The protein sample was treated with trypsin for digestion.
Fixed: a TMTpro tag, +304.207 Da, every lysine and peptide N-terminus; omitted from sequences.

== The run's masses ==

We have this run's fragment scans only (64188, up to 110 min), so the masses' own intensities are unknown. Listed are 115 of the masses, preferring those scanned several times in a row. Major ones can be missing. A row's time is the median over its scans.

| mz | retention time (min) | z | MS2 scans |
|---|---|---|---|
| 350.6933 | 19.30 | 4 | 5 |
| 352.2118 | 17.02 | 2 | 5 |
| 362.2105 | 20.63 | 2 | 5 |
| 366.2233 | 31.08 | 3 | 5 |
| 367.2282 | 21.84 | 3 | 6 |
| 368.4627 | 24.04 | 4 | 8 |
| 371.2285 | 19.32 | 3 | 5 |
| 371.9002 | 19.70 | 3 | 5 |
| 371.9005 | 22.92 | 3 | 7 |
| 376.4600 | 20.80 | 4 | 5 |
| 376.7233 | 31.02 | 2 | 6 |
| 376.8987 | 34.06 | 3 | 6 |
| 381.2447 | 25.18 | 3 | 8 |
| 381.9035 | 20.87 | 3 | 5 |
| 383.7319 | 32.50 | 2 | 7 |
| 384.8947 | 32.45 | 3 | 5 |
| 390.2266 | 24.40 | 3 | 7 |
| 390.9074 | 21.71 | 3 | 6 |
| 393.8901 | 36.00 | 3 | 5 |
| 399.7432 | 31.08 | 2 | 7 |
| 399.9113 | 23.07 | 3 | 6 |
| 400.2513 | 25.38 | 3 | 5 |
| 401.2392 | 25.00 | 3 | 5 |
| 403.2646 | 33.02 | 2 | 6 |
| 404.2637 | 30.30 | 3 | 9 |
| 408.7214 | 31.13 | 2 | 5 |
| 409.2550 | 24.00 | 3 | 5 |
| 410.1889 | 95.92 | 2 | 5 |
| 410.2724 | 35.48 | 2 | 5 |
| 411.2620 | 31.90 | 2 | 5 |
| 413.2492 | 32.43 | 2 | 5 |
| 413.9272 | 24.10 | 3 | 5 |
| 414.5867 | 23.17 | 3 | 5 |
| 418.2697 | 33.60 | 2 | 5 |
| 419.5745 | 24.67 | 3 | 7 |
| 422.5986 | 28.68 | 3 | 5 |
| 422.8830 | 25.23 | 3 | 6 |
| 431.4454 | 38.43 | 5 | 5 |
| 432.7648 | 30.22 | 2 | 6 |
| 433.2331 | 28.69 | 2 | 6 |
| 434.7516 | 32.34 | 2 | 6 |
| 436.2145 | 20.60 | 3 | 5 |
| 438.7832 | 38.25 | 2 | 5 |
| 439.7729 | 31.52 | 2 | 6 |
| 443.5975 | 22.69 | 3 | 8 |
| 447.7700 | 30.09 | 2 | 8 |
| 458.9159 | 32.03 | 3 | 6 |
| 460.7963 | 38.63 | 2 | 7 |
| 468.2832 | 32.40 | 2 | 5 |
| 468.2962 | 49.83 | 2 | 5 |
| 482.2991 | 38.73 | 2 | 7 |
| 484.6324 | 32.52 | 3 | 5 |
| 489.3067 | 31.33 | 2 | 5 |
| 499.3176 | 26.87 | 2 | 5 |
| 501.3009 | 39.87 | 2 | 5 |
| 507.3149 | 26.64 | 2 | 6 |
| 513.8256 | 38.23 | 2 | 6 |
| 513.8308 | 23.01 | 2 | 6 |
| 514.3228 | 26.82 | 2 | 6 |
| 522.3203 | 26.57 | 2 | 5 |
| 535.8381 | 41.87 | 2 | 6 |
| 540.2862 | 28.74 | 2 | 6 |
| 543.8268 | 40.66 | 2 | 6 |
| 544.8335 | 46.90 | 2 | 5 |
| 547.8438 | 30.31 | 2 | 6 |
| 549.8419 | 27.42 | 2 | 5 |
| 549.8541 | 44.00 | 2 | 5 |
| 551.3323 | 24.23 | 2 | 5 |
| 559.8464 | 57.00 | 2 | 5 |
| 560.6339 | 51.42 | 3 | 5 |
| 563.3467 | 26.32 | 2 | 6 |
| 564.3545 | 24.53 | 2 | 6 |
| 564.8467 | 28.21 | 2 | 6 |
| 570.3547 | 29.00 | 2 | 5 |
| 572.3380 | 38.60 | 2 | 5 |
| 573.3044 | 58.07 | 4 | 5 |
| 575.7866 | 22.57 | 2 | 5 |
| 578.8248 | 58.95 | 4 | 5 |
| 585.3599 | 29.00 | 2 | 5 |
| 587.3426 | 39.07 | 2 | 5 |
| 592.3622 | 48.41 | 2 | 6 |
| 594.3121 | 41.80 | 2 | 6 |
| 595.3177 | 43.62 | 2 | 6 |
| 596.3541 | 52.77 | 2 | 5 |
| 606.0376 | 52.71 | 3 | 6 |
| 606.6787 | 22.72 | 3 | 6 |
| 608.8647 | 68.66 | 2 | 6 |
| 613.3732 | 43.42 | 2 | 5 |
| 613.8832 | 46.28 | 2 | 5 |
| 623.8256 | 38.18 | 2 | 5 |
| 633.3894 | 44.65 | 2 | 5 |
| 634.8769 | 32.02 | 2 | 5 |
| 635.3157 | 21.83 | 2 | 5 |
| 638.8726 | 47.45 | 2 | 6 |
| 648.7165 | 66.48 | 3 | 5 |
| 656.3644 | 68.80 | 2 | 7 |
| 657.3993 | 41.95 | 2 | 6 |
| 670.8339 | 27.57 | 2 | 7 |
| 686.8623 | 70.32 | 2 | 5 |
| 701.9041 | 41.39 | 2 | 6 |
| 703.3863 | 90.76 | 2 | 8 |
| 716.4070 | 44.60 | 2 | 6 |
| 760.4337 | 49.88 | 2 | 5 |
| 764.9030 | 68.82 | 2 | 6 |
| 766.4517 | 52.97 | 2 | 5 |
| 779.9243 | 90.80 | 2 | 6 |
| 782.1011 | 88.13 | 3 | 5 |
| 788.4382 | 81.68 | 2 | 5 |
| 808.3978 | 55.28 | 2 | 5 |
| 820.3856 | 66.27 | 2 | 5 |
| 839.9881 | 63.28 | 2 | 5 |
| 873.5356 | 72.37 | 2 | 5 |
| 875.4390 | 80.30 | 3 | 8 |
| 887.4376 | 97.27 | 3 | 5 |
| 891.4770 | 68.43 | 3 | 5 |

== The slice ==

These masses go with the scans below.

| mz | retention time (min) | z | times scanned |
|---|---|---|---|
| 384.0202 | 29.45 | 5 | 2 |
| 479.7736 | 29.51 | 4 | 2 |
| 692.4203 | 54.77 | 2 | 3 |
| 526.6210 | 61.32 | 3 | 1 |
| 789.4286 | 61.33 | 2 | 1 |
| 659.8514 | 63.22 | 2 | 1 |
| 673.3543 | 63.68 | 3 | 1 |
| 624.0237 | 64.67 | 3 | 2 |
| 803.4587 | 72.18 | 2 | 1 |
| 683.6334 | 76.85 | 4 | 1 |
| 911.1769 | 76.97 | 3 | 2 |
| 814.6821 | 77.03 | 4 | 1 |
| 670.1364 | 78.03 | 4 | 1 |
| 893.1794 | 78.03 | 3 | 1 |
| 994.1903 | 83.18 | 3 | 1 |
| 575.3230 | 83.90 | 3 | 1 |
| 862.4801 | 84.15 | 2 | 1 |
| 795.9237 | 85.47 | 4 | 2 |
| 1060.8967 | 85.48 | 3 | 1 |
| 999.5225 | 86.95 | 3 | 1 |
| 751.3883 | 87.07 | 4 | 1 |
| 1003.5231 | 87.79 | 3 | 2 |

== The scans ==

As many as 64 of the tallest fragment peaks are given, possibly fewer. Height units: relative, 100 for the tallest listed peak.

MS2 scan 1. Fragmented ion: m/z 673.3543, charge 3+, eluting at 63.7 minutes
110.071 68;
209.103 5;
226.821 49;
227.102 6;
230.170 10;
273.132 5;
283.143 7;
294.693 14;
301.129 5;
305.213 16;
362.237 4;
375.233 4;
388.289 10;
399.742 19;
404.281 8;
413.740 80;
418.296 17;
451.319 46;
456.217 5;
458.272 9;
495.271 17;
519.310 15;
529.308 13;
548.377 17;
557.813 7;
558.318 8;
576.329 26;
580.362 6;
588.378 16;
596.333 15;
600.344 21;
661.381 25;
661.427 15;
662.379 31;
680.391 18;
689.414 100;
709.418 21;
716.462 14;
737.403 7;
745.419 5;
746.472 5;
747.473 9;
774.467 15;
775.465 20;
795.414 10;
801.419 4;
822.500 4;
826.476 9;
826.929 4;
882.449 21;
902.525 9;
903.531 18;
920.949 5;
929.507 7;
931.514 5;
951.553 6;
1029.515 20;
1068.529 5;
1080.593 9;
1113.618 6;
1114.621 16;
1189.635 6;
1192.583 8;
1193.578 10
Ion assignments: 110.071 (immonium H) | 273.132 (int(HY-CO)) | 301.129 (int(HY)) | 305.213 (tag ion) | 404.281 (b1+) | 413.740 (b5++) | 495.271 (b6++) | 519.310 (b2+) | 558.318 (b3-H2O+) | 576.329 (b3+) | 662.379 (y3-H2O+) | 680.391 (y3+) | 689.414 (b4+) | 795.414 (y4+) | 826.476 (b5+) | 882.449 (y5+) | 1029.515 (y6+) | 1192.583 (y7+) | 1193.578 (y7+ 13C)
Suggested sequence: VDGLHYFSDNKD
Confidence: almost certain

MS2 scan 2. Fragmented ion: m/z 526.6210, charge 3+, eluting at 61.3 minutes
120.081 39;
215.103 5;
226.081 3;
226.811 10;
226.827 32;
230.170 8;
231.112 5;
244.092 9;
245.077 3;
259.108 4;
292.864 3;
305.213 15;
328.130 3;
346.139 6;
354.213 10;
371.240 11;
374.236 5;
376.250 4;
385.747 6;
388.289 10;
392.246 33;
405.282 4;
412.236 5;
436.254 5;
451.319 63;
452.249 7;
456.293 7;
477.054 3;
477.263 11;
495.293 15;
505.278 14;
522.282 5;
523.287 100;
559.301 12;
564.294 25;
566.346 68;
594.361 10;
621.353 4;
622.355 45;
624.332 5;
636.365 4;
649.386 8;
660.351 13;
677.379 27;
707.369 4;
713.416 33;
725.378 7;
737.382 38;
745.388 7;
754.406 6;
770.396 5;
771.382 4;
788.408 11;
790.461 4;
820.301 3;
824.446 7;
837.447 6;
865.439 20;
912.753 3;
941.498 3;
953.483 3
Ion assignments: 120.081 (immonium F) | 215.103 (int(VD)) | 244.092 (int(DQ)) | 305.213 (tag ion) | 392.246 (b1+) | 412.236 (y4-H2O++) | 451.319 (y1+) | 495.293 (a2+) | 505.278 (b2-H2O+) | 523.287 (b2+) | 566.346 (y2+) | 594.361 (a3+) | 622.355 (b3+) | 713.416 (y3+) | 737.382 (b4+) | 824.446 (y4-NH3+) | 837.447 (a5+) | 865.439 (b5+)
Suggested sequence: SMVDQFDK
Confidence: almost certain

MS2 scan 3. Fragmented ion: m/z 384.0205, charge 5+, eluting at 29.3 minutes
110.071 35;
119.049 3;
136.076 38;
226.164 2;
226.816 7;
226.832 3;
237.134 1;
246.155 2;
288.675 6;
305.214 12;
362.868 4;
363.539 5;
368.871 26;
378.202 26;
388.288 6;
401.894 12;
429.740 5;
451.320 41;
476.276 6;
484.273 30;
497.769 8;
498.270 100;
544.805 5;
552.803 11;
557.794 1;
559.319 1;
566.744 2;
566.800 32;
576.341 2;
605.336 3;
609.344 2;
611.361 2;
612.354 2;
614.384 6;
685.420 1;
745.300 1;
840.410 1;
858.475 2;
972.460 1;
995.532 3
Ion assignments: 110.071 (immonium H) | 136.076 (immonium Y) | 226.164 (y1++) | 237.134 (int(HV)) | 288.675 (b2++) | 305.214 (tag ion) | 378.202 (b7+++) | 429.740 (b5++) | 451.320 (y1+) | 498.270 (b6++) | 557.794 (b7-H2O++) | 559.319 (b2-NH3+) | 566.800 (b7++) | 576.341 (b2+) | 614.384 (y2+) | 685.420 (y3+) | 858.475 (b5+) | 995.532 (b6+)
Suggested sequence: RDPQGHHVAYK
Confidence: almost certain

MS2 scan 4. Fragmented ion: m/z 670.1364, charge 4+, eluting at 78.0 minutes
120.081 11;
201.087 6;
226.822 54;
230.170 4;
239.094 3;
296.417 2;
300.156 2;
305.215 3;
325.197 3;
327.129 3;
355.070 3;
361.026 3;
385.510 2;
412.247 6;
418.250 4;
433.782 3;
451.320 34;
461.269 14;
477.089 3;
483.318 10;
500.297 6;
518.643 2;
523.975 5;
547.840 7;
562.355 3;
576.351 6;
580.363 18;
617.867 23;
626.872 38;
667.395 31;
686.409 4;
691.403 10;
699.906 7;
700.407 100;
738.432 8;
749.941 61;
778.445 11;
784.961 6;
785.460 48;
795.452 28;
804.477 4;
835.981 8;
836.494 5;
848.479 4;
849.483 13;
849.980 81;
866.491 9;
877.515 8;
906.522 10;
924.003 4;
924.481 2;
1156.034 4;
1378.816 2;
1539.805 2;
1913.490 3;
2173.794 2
Ion assignments: 120.081 (immonium F) | 201.087 (int(AE)) | 300.156 (int(VAE)) | 305.215 (tag ion) | 325.197 (y3-H2O++) | 433.782 (b2++) | 451.320 (y1+) | 483.318 (b3++) | 547.840 (b4++) | 562.355 (y2-H2O+) | 576.351 (b5++) | 580.363 (y2+) | 617.867 (b6-H2O++) | 626.872 (b6++) | 667.395 (y3+) | 691.403 (b7-H2O++) | 700.407 (b7++) | 738.432 (y4+) | 749.941 (b8++) | 785.460 (b9++) | 795.452 (y5+) | 848.479 (y6-H2O+) | 849.980 (b10++) | 866.491 (y6+) | 906.522 (b11++)
Suggested sequence: EKVEGTFVAELAGASEK
Confidence: almost certain

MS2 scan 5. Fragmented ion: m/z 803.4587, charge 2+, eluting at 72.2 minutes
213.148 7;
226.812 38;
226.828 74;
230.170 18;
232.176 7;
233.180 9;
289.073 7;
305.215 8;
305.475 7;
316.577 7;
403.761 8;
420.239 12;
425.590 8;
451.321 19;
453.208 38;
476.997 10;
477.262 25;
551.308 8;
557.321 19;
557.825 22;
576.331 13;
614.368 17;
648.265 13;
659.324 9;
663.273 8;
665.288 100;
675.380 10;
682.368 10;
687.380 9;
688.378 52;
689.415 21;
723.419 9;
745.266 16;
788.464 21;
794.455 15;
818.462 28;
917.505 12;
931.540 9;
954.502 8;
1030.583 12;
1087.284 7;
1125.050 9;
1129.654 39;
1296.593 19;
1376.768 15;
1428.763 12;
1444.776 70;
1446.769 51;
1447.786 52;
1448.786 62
Ion assignments: 305.215 (tag ion) | 477.262 (b2+) | 576.331 (b3+) | 675.380 (y6+) | 689.415 (b4+) | 788.464 (y7+) | 794.455 (precursor-H2O++) | 818.462 (b5+) | 917.505 (y8+) | 931.540 (b6+) | 1030.583 (y9+) | 1129.654 (y10+)
Suggested sequence: GDVLEISTLAQR
Confidence: highly likely

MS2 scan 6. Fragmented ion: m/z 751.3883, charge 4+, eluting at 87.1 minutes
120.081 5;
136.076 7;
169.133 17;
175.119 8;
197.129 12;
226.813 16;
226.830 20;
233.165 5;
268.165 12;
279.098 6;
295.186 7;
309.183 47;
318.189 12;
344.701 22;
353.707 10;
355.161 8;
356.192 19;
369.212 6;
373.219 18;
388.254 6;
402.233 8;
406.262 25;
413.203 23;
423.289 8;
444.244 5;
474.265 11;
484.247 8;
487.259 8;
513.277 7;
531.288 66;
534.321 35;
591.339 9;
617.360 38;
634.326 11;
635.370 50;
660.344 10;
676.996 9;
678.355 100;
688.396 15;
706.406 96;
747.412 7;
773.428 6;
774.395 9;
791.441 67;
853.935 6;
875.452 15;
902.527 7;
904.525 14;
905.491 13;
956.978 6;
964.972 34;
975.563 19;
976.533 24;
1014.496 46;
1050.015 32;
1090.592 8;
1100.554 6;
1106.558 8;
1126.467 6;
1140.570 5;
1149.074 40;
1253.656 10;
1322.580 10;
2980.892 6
Ion assignments: 120.081 (immonium F) | 136.076 (immonium Y) | 169.133 (int(PV-CO)) | 175.119 (y1+) | 197.129 (int(PV)) | 268.165 (int(APV)) | 279.098 (int(DY)) | 356.192 (y3-NH3+) | 369.212 (int(TAPV)) | 373.219 (y3+) | 406.262 (b1+) | 474.265 (y4+) | 513.277 (y5-H2O+) | 531.288 (y5+) | 534.321 (b2+) | 617.360 (b3-H2O+) | 635.370 (b3+) | 660.344 (y6-H2O+) | 678.355 (y6+) | 688.396 (b4-H2O+) | 706.406 (b4+) | 773.428 (y7-H2O+) | 791.441 (y7+) | 902.527 (b6+) | 904.525 (y8+) | 964.972 (y17++) | 975.563 (y9+) | 1090.592 (y10+) | 1100.554 (y20++) | 1140.570 (y21-NH3++) | 1149.074 (y21++) | 1253.656 (y11+)
Suggested sequence: TQTAPVATPQELADYDAIIFGTPTR with a sodium ion in place of a proton (+21.982 Da) (unlocalised)
Confidence: highly likely

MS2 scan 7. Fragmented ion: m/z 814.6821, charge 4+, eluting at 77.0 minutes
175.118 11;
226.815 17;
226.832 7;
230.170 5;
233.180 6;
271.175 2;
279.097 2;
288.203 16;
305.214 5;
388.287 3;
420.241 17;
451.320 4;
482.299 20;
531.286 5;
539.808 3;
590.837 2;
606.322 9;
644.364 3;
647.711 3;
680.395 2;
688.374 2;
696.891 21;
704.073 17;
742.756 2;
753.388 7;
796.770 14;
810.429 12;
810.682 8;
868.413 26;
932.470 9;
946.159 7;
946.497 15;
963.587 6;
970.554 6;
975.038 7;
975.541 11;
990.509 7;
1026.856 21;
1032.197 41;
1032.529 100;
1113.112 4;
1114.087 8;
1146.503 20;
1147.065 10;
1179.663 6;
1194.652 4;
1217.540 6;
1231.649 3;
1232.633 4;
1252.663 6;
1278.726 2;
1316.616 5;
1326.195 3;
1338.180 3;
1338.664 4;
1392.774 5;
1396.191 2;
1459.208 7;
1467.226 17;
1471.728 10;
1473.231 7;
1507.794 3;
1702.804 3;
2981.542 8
Ion assignments: 175.118 (y1+) | 271.175 (y2-NH3+) | 279.097 (int(DY)) | 288.203 (y2+) | 305.214 (tag ion) | 420.241 (b1+) | 482.299 (y5++) | 531.286 (y4+) | 539.808 (y6++) | 606.322 (b2+) | 680.395 (y12+++) | 688.374 (y9-NH3++) | 696.891 (y9++) | 704.073 (y13+++) | 753.388 (b3+) | 796.770 (y15+++) | 810.429 (precursor-NH3++++) | 810.682 (precursor-NH3++++ 13C) | 868.413 (b4+) | 932.470 (b10++) | 946.159 (y18+++) | 946.497 (y18+++ 13C) | 963.587 (y5+) | 970.554 (y11++) | 1113.112 (y14++) | 1146.503 (b6+) | 1147.065 (b14++) | 1179.663 (y7+) | 1194.652 (y15++) | 1217.540 (b7+) | 1278.726 (y8+) | 1316.616 (b8+) | 1392.774 (y9+) | 1507.794 (y10+)
Suggested sequence: DWFDYDAVKDNVTDKNELR
Confidence: almost certain

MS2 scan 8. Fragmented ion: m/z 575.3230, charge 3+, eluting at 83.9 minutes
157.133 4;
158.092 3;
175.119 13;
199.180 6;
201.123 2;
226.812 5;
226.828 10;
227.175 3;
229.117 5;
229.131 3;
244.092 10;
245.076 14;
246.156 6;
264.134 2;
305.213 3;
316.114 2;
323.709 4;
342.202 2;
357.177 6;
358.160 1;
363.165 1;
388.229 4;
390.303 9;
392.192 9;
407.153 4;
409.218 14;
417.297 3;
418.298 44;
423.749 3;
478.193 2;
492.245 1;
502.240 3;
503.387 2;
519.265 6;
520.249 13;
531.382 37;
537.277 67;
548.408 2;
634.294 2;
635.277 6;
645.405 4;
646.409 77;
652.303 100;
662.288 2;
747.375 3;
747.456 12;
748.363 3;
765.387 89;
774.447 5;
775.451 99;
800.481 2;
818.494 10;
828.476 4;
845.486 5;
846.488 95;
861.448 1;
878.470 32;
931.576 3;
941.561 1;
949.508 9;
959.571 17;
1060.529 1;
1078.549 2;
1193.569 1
Ion assignments: 158.092 (y1-NH3+) | 175.119 (y1+) | 199.180 (int(LL-CO)) | 201.123 (int(ID-CO)) | 227.175 (int(LL)) | 229.117 (int(ID)) | 229.131 (y2-NH3+) | 244.092 (int(DQ)) | 245.076 (int(DE)) | 246.156 (y2+) | 305.213 (tag ion) | 316.114 (int(DEA)) | 342.202 (int(LLD)) | 357.177 (int(LDQ)) | 358.160 (int(IDE)) | 363.165 (int(QYA)) | 390.303 (a1+) | 392.192 (y3-NH3+) | 407.153 (int(DQY)) | 409.218 (y3+) | 418.298 (b1+) | 478.193 (int(DQYA)) | 503.387 (a2+) | 519.265 (y4-H2O+) | 520.249 (y4-NH3+) | 531.382 (b2+) | 537.277 (y4+) | 634.294 (y5-H2O+) | 635.277 (y5-NH3+) | 646.409 (b3+) | 652.303 (y5+) | 747.375 (y6-H2O+) | 747.456 (a4+) | 748.363 (y6-NH3+) | 765.387 (y6+) | 775.451 (b4+) | 818.494 (a5+) | 828.476 (b5-H2O+) | 846.488 (b5+) | 861.448 (y7-NH3+) | 878.470 (y7+) | 931.576 (a6+) | 941.561 (b6-H2O+) | 949.508 (y8+) | 959.571 (b6+) | 1078.549 (y9+) | 1193.569 (y10+)
Suggested sequence: LIDEALLDQYAR
Confidence: almost certain

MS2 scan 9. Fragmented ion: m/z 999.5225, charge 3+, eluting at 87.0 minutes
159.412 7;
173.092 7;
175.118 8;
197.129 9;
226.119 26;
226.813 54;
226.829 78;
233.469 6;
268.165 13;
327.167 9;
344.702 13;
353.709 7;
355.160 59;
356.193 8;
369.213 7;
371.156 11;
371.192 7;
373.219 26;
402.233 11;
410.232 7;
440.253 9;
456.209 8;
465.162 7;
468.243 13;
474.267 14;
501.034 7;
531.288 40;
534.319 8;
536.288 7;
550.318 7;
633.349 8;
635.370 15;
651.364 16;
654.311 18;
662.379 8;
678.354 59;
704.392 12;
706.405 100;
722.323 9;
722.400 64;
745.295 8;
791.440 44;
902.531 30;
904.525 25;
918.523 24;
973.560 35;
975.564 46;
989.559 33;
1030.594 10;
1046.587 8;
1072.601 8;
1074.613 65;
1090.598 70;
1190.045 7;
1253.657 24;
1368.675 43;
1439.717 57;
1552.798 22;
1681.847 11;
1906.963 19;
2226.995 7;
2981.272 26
Ion assignments: 173.092 (int(TA)) | 175.118 (y1+) | 197.129 (int(PV)) | 268.165 (int(APV)) | 356.193 (y3-NH3+) | 369.213 (int(TAPV)) | 371.156 (int(P[Oxidation]QE)) | 371.192 (int(QEL)) | 373.219 (y3+) | 465.162 (int(ADYD)) | 474.267 (y4+) | 531.288 (y5+) | 534.319 (b2+) | 635.370 (b3+) | 678.354 (y6+) | 706.405 (b4+) | 791.440 (y7+) | 902.531 (b6+) | 904.525 (y8+) | 973.560 (b7+) | 975.564 (y9+) | 1074.613 (b8+) | 1090.598 (y10+) | 1253.657 (y11+) | 1368.675 (y12+) | 1439.717 (y13+) | 1552.798 (y14+) | 1681.847 (y15+) | 1906.963 (b15+)
Suggested sequence: TQTAPVATP[Oxidation]QELADYDAIIFGTPTR
Confidence: less likely
Alternatives: TQTAP[Oxidation]VATPQELADYDAIIFGTPTR [less likely]
Too few site-determining ions to place the modification firmly.

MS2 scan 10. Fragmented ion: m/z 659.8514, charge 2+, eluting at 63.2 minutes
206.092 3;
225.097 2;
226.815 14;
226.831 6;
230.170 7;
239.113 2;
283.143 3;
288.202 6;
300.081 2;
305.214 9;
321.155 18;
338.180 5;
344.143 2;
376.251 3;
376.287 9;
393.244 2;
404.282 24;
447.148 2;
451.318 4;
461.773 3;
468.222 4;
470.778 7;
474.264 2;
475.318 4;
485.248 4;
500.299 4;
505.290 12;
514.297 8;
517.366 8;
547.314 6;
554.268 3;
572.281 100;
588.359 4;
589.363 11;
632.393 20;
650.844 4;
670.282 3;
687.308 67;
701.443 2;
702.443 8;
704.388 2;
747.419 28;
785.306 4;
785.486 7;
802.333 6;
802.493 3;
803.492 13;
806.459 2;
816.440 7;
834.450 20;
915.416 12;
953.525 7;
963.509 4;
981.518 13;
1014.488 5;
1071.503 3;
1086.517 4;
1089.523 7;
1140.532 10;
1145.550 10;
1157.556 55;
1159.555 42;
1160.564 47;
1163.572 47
Ion assignments: 305.214 (tag ion) | 321.155 (y2-NH3+) | 338.180 (y2+) | 344.143 (int(IDD)) | 376.287 (a1+) | 404.282 (b1+) | 468.222 (y3-NH3+) | 485.248 (y3+) | 517.366 (b2+) | 554.268 (y4-H2O+) | 572.281 (y4+) | 632.393 (b3+) | 650.844 (precursor-H2O++) | 670.282 (y5-NH3+) | 687.308 (y5+) | 747.419 (b4+) | 785.306 (y6-NH3+) | 802.333 (y6+) | 806.459 (a5+) | 816.440 (b5-H2O+) | 834.450 (b5+) | 915.416 (y7+) | 953.525 (a6+) | 963.509 (b6-H2O+) | 981.518 (b6+)
Suggested sequence: VIDDSFYR
Confidence: almost certain

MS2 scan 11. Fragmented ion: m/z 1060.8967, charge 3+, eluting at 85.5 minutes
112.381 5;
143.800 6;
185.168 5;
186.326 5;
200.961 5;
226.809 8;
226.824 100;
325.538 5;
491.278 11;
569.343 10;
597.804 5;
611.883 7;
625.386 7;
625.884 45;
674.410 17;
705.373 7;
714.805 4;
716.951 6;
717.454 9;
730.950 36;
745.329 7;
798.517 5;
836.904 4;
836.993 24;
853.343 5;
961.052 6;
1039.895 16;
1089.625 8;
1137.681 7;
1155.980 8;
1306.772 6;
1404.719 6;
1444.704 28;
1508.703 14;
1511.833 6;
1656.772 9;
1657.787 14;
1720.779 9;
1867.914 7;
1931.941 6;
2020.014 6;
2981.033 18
Ion assignments: 491.278 (b2+) | 569.343 (b5++) | 625.884 (b6++) | 674.410 (b7++) | 705.373 (b4+) | 730.950 (b8++) | 836.993 (b10++) | 1137.681 (b5+) | 1444.704 (y13-CH4SO+) | 1508.703 (y13+) | 1720.779 (y15+)
Suggested sequence: ADVDKLPIPDPEDELGYVM[Oxidation]NAVR
Confidence: highly likely

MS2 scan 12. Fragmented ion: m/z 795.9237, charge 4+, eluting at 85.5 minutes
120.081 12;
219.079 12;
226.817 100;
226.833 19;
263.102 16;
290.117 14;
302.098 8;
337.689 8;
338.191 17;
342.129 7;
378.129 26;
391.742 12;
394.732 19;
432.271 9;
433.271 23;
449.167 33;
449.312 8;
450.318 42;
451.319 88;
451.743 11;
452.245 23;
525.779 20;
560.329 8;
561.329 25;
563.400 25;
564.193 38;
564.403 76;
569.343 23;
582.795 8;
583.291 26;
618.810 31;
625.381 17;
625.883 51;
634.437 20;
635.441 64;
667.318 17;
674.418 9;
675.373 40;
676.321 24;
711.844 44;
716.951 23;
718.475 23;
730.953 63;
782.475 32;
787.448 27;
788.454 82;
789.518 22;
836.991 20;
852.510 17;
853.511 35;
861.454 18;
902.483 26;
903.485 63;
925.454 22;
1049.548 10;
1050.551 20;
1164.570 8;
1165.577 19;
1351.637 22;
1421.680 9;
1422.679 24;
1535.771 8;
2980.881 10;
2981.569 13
The same neutral mass as scan 11, in a different charge state and at about the same time. Shared peaks include that scan's b5++, b6++, b7++, b8++ and b10++.
Ion assignments: 569.343 (b5++) | 625.883 (b6++) | 674.418 (b7++) | 730.953 (b8++) | 836.991 (b10++) | 861.454 (y8-CH4SO+) | 925.454 (y8+)
Suggested sequence: ADVDKLPIPDPEDELGYVM[Oxidation]NAVR
Confidence: highly likely
Further peaks fit a co-eluting peptide: QQNIDFDADALAM[Oxidation]ALK, 3+, precursor 796.76. Ions: 451.319 (y1+) | 561.329 (b2+) | 564.403 (y2+) | 635.441 (y3+) | 675.373 (b3+) | 782.475 (y4+) | 788.454 (b4+) | 853.511 (y5+) | 903.485 (b5+) | 1050.551 (b6+) | 1165.577 (b7+) | 1351.637 (b9+) | 1422.679 (b10+) | 1535.771 (b11+)

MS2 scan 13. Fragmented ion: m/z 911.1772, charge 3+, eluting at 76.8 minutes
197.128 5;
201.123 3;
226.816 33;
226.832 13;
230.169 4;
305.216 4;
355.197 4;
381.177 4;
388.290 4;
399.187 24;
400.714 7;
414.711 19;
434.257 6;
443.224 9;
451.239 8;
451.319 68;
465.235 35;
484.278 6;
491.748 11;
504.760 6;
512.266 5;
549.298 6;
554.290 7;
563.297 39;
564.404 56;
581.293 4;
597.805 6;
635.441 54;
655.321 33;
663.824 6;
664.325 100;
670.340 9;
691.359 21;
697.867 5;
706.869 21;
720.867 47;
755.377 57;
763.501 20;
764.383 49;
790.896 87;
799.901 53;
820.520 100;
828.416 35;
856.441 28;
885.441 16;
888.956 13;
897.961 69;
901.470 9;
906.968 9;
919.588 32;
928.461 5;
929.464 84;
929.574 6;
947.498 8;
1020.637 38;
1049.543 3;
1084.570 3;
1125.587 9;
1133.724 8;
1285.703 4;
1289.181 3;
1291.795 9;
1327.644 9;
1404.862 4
Ion assignments: 197.128 (int(PV)) | 201.123 (int(IS)) | 305.216 (tag ion) | 399.187 (int(PVSD)) | 414.711 (b4++) | 434.257 (b1+) | 451.319 (y1+) | 465.235 (b5++) | 504.760 (b6-H2O++) | 554.290 (b7-H2O++) | 563.297 (b2+) | 564.404 (y2+) | 597.805 (b8-H2O++) | 635.441 (y3+) | 655.321 (b9-H2O++) | 664.325 (b9++) | 691.359 (b3+) | 720.867 (b10++) | 755.377 (b11-H2O++) | 763.501 (y4+) | 764.383 (b11++) | 790.896 (b12-H2O++) | 799.901 (b12++) | 820.520 (y5+) | 828.416 (b4+) | 856.441 (b13++) | 897.961 (b14-H2O++) | 901.470 (a5+) | 906.968 (b14++) | 919.588 (y6+) | 929.464 (b5+) | 947.498 (b15-H2O++) | 1020.637 (y7+) | 1125.587 (b7+) | 1133.724 (y8+) | 1291.795 (y10+) | 1327.644 (b9+) | 1404.862 (y11+)
Suggested sequence: EEQHTPVSDISALTVGQALK
Confidence: almost certain

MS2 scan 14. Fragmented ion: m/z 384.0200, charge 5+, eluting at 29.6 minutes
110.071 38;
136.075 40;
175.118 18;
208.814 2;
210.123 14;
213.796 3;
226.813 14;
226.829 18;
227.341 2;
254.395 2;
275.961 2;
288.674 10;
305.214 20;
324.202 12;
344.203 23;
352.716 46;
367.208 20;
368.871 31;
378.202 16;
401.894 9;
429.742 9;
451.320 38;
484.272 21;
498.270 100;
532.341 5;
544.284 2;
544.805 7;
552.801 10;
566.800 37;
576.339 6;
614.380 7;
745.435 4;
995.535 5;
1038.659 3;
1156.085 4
Same precursor as scan 3 and at about the same time. The peaks in common include that scan's b2++, b5++, b6+, b6++, b7++, b7+++, y1+ and y2+.
Ion assignments: 110.071 (immonium H) | 136.075 (immonium Y) | 288.674 (b2++) | 305.214 (tag ion) | 378.202 (b7+++) | 429.742 (b5++) | 451.320 (y1+) | 498.270 (b6++) | 566.800 (b7++) | 576.339 (b2+) | 614.380 (y2+) | 995.535 (b6+)
Suggested sequence: RDPQGHHVAYK
Confidence: almost certain

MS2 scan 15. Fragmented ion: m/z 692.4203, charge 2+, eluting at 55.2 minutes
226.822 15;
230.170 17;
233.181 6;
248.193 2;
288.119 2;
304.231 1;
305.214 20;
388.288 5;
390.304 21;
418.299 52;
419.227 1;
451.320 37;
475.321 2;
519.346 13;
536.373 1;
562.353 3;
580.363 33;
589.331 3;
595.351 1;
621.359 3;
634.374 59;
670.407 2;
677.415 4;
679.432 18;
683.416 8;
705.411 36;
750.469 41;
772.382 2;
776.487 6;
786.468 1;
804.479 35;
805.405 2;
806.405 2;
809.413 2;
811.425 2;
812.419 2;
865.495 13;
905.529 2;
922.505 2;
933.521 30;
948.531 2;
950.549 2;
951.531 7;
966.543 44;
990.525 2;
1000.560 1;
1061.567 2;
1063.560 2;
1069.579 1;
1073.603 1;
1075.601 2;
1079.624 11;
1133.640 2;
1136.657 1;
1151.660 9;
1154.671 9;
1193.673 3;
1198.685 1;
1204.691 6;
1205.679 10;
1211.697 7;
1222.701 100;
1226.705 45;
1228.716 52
Ion assignments: 288.119 (int(TDA)) | 305.214 (tag ion) | 390.304 (a1+) | 418.299 (b1+) | 451.320 (y1+) | 519.346 (b2+) | 562.353 (y2-H2O+) | 580.363 (y2+) | 634.374 (b3+) | 677.415 (a4+) | 679.432 (y3+) | 683.416 (precursor-H2O++) | 705.411 (b4+) | 750.469 (y4+) | 776.487 (a5+) | 786.468 (b5-H2O+) | 804.479 (b5+) | 865.495 (y5+) | 905.529 (a6+) | 933.521 (b6+) | 948.531 (y6-H2O+) | 966.543 (y6+)
Suggested sequence: ITDAVEK
Confidence: highly likely

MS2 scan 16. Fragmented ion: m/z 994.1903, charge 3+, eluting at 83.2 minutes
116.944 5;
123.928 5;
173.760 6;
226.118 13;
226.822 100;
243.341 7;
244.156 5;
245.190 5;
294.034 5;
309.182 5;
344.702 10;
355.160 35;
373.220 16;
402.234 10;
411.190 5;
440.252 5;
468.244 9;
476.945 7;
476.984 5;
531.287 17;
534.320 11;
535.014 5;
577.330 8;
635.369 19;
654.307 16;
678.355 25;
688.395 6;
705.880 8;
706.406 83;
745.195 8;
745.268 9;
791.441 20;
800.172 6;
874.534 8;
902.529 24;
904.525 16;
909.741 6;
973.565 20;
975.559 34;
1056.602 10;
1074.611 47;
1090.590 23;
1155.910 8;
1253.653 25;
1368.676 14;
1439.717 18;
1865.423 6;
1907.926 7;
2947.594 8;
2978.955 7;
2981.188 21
Relative to scan 6, this peptide measures about 21.98 Da lighter. Shared peaks include scan 6's y3+, y5+, y6+, y7+, y8+, y9+, y10+ and y11+.
Ion assignments: 226.118 (int(PQ)) | 355.160 (int(PQE)) | 373.220 (y3+) | 468.244 (int(PQEL)) | 531.287 (y5+) | 534.320 (b2+) | 635.369 (b3+) | 654.307 (int(PQELAD)) | 678.355 (y6+) | 688.395 (b4-H2O+) | 706.406 (b4+) | 791.441 (y7+) | 874.534 (a6+) | 902.529 (b6+) | 904.525 (y8+) | 973.565 (b7+) | 975.559 (y9+) | 1056.602 (b8-H2O+) | 1074.611 (b8+) | 1090.590 (y10+) | 1253.653 (y11+) | 1368.676 (y12+) | 1439.717 (y13+)
Suggested sequence: TQTAPVATPQELADYDAIIFGTPTR
Confidence: almost certain

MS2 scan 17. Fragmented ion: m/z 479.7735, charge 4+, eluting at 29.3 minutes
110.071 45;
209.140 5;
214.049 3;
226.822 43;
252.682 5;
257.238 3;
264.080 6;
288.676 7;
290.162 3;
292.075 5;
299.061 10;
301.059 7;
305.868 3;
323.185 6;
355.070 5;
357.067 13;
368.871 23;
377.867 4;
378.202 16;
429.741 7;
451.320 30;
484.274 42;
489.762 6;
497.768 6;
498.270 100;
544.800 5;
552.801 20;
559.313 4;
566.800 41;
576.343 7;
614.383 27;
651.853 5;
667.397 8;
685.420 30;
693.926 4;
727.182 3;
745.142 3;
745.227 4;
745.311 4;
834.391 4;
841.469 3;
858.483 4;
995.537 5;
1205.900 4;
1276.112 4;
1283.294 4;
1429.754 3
Same neutral mass as scan 3, at another charge and at about the same time. The peaks in common include scan 3's b5++, b6+, b6++, b7++, b7+++, y1+, y2+ and y3+.
Ion assignments: 110.071 (immonium H) | 288.676 (b2++) | 378.202 (b7+++) | 429.741 (b5++) | 451.320 (y1+) | 489.762 (b6-NH3++) | 498.270 (b6++) | 559.313 (b2-NH3+) | 566.800 (b7++) | 576.343 (b2+) | 614.383 (y2+) | 651.853 (b9++) | 685.420 (y3+) | 858.483 (b5+) | 995.537 (b6+)
Suggested sequence: RDPQGHHVAYK
Confidence: almost certain

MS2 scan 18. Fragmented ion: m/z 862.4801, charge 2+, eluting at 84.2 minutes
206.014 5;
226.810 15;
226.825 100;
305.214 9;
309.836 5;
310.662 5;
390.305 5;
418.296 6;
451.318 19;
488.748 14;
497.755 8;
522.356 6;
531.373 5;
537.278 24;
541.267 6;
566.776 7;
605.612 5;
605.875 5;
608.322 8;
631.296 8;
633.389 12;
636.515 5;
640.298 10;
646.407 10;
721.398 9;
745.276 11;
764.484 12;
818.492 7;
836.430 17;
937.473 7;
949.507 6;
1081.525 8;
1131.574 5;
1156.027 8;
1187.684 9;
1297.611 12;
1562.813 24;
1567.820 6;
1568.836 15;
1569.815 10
The same neutral mass as scan 8, at another charge and at about the same time. Shared peaks include scan 8's b1+, b2+, b3+, y4+ and y8+.
Ion assignments: 305.214 (tag ion) | 390.305 (a1+) | 418.296 (b1+) | 531.373 (b2+) | 537.278 (y4+) | 646.407 (b3+) | 949.507 (y8+) | 1187.684 (b8+)
Suggested sequence: LIDEALLDQYAR
Confidence: highly likely

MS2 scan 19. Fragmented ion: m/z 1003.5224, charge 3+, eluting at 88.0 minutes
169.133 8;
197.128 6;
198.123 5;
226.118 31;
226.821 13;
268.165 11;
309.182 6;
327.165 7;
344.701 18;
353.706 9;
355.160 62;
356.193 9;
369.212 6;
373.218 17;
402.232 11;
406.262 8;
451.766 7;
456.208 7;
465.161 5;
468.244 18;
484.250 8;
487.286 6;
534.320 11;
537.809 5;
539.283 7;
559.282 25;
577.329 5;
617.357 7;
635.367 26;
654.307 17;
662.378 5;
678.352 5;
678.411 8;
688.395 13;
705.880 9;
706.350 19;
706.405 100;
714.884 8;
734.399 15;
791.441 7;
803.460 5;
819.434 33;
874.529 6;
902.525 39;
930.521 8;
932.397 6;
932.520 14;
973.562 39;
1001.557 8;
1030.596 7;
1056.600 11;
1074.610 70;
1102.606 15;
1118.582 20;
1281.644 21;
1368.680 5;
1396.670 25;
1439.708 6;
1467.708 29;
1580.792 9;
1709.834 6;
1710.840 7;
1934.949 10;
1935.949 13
Compared with scan 16, the neutral mass is about 28.00 Da heavier. The peaks in common include scan 16's b2+, b3+, b4+, b6+, b7+, b8+ and y3+. Moved by the same mass: scan 16's y5+ to 559.282, y6+ to 706.350, y7+ to 819.434, y8+ to 932.520, y10+ to 1118.582.
Ion assignments: 169.133 (int(PV-CO)) | 197.128 (int(PV)) | 198.123 (int(PQ-CO)) | 226.118 (int(PQ)) | 268.165 (int(APV)) | 327.165 (int(TPQ)) | 355.160 (int(PQE)) | 356.193 (y3-NH3+) | 369.212 (int(TAPV)) | 373.218 (y3+) | 406.262 (b1+) | 456.208 (int(TPQE)) | 465.161 (int(ADYD)) | 468.244 (int(PQEL)) | 484.250 (y4-H2O+) | 534.320 (b2+) | 539.283 (int(PQELA)) | 559.282 (y5+) | 617.357 (b3-H2O+) | 635.367 (b3+) | 654.307 (int(PQELAD)) | 678.411 (a4+) | 688.395 (b4-H2O+) | 706.350 (y6+) | 706.405 (b4+) | 803.460 (b5+) | 819.434 (y7+) | 874.529 (a6+) | 902.525 (b6+) | 932.520 (y8+) | 973.562 (b7+) | 1056.600 (b8-H2O+) | 1074.610 (b8+) | 1118.582 (y10+) | 1281.644 (y11+) | 1396.670 (y12+) | 1467.708 (y13+) | 1580.792 (y14+) | 1709.834 (y15+) | 1710.840 (y15+ 13C) | 1934.949 (y17+) | 1935.949 (y17+ 13C)
Suggested sequence: TQTAPVATPQELADYDAIIFGT[Formyl]PTR
Confidence: highly likely

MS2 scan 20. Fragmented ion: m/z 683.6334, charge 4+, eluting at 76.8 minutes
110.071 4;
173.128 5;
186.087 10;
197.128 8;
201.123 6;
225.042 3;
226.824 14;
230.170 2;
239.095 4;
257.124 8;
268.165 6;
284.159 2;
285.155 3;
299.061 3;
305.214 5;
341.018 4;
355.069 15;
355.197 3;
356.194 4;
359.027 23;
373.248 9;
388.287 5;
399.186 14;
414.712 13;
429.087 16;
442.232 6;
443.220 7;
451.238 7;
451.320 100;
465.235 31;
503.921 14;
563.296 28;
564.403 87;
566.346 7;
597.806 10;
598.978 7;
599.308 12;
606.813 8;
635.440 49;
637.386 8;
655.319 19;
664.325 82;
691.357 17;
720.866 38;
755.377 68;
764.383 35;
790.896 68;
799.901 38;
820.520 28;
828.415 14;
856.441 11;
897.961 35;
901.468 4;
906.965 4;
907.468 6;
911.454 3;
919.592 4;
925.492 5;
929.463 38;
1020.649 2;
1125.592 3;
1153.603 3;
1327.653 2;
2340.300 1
Same neutral mass as scan 13, at another charge and at about the same time. Recurring here: that scan's b12++, b13++, b14++, y1+, y2+, y3+, y5+ and y6+.
Ion assignments: 110.071 (immonium H) | 173.128 (int(IS-CO)) | 186.087 (int(GQ)) | 197.128 (int(PV)) | 201.123 (int(IS)) | 257.124 (int(GQA)) | 284.159 (int(PVS)) | 285.155 (int(VGQ)) | 305.214 (tag ion) | 356.194 (int(VGQA)) | 399.186 (int(PVSD)) | 414.712 (b4++) | 451.320 (y1+) | 465.235 (b5++) | 563.296 (b2+) | 564.403 (y2+) | 597.806 (b8-H2O++) | 606.813 (b8++) | 635.440 (y3+) | 655.319 (b9-H2O++) | 664.325 (b9++) | 691.357 (b3+) | 720.866 (b10++) | 755.377 (b11-H2O++) | 764.383 (b11++) | 790.896 (b12-H2O++) | 799.901 (b12++) | 820.520 (y5+) | 828.415 (b4+) | 856.441 (b13++) | 897.961 (b14-H2O++) | 901.468 (a5+) | 906.965 (b14++) | 907.468 (b14++ 13C) | 911.454 (b5-H2O+) | 919.592 (y6+) | 929.463 (b5+) | 1125.592 (b7+) | 1327.653 (b9+)
Suggested sequence: EEQHTPVSDISALTVGQALK
Confidence: almost certain

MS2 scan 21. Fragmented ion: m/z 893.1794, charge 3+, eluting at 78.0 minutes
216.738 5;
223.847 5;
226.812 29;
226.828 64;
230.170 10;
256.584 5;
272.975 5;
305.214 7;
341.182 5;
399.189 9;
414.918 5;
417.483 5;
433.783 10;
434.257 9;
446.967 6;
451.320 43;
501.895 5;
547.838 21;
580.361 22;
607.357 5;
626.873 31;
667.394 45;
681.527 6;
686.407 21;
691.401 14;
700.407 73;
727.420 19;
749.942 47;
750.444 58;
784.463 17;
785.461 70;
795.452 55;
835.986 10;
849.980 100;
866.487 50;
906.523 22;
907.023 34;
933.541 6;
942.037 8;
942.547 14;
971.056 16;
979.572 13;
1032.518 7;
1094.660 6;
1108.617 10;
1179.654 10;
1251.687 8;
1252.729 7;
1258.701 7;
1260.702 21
The same neutral mass as scan 4, in a different charge state and at about the same time. Recurring here: that scan's b9++, b10++, b11++, y1+, y2+, y3+, y5+ and y6+.
Ion assignments: 305.214 (tag ion) | 433.783 (b2++) | 434.257 (b1+) | 451.320 (y1+) | 547.838 (b4++) | 580.361 (y2+) | 626.873 (b6++) | 667.394 (y3+) | 691.401 (b7-H2O++) | 700.407 (b7++) | 749.942 (b8++) | 750.444 (b8++ 13C) | 785.461 (b9++) | 795.452 (y5+) | 849.980 (b10++) | 866.487 (y6+) | 906.523 (b11++) | 907.023 (b11++ 13C) | 942.037 (b12++) | 942.547 (b12++ 13C) | 979.572 (y7+) | 1094.660 (b4+) | 1108.617 (y8+) | 1179.654 (y9+) | 1252.729 (b6+) | 1260.702 (y10-H2O+)
Suggested sequence: EKVEGTFVAELAGASEK
Confidence: almost certain

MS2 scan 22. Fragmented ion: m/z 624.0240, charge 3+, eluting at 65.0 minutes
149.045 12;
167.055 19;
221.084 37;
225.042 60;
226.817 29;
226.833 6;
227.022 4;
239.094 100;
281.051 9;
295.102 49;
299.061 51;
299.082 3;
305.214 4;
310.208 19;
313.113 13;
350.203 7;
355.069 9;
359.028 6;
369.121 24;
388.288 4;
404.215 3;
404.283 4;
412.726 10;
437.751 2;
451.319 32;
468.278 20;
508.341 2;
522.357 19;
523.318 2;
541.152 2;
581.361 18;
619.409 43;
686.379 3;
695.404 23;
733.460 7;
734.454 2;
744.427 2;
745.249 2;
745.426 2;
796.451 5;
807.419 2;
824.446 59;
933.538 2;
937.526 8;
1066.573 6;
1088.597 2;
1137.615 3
Ion assignments: 305.214 (tag ion) | 310.208 (y3++) | 451.319 (y1+) | 468.278 (b1+) | 522.357 (y2+) | 581.361 (b2+) | 619.409 (y3+) | 695.404 (b3+) | 796.451 (a4+) | 807.419 (b4-NH3+) | 824.446 (b4+) | 933.538 (y6+) | 937.526 (b5+) | 1066.573 (b6+) | 1137.615 (b7+)
Suggested sequence: YINELQ[Deamidated]ANPAK
Confidence: almost certain

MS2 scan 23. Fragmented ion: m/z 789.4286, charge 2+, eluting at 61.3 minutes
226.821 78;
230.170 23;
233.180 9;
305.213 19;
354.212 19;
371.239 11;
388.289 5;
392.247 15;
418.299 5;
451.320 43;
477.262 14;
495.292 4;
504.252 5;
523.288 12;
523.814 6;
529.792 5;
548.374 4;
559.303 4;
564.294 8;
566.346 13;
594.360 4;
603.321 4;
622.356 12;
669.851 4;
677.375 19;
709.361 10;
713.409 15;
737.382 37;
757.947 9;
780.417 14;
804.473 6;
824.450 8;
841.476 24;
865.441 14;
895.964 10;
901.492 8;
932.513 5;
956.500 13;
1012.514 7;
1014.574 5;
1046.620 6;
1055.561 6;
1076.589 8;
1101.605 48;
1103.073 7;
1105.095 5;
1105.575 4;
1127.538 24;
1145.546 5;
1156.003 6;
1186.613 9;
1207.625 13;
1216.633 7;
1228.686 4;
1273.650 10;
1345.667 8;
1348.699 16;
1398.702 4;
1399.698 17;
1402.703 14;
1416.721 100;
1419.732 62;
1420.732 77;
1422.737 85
Same neutral mass as scan 2, at another charge and at about the same time. The peaks in common include scan 2's b1+, b2+, b3+, b4+, b5+, y1+, y2+ and y3+.
Ion assignments: 305.213 (tag ion) | 392.247 (b1+) | 451.320 (y1+) | 495.292 (a2+) | 523.288 (b2+) | 566.346 (y2+) | 594.360 (a3+) | 622.356 (b3+) | 713.409 (y3+) | 737.382 (b4+) | 780.417 (precursor-H2O++) | 824.450 (y4-NH3+) | 841.476 (y4+) | 865.441 (b5+) | 956.500 (y5+) | 1012.514 (b6+) | 1055.561 (y6+) | 1127.538 (b7+) | 1186.613 (y7+)
Suggested sequence: SMVDQFDK
Confidence: almost certain

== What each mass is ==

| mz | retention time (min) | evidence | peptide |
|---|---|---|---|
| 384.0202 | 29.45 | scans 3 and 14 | RDPQGHHVAYK |
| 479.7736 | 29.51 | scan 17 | RDPQGHHVAYK |
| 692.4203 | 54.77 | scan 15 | ITDAVEK |
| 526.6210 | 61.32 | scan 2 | SMVDQFDK |
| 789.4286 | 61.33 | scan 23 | SMVDQFDK |
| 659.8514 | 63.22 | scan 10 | VIDDSFYR |
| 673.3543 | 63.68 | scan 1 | VDGLHYFSDNKD |
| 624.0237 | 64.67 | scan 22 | YINELQ[Deamidated]ANPAK |
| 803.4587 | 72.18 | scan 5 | GDVLEISTLAQR |
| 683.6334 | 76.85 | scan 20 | EEQHTPVSDISALTVGQALK |
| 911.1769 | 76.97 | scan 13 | EEQHTPVSDISALTVGQALK |
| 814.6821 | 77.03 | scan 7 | DWFDYDAVKDNVTDKNELR |
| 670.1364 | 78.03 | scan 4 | EKVEGTFVAELAGASEK |
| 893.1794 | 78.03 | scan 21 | EKVEGTFVAELAGASEK |
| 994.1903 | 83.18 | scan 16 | TQTAPVATPQELADYDAIIFGTPTR |
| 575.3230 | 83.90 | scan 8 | LIDEALLDQYAR |
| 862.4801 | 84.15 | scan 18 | LIDEALLDQYAR |
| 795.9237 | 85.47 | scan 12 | ADVDKLPIPDPEDELGYVM[Oxidation]NAVR |
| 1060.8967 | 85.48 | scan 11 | ADVDKLPIPDPEDELGYVM[Oxidation]NAVR |
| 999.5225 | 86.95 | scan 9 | TQTAPVATP[Oxidation]QELADYDAIIFGTPTR (only a guess) |
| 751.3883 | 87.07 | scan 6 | TQTAPVATPQELADYDAIIFGTPTR with a sodium ion in place of a proton (+21.982 Da); the site is not settled |
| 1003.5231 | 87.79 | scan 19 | TQTAPVATPQELADYDAIIFGT[Formyl]PTR |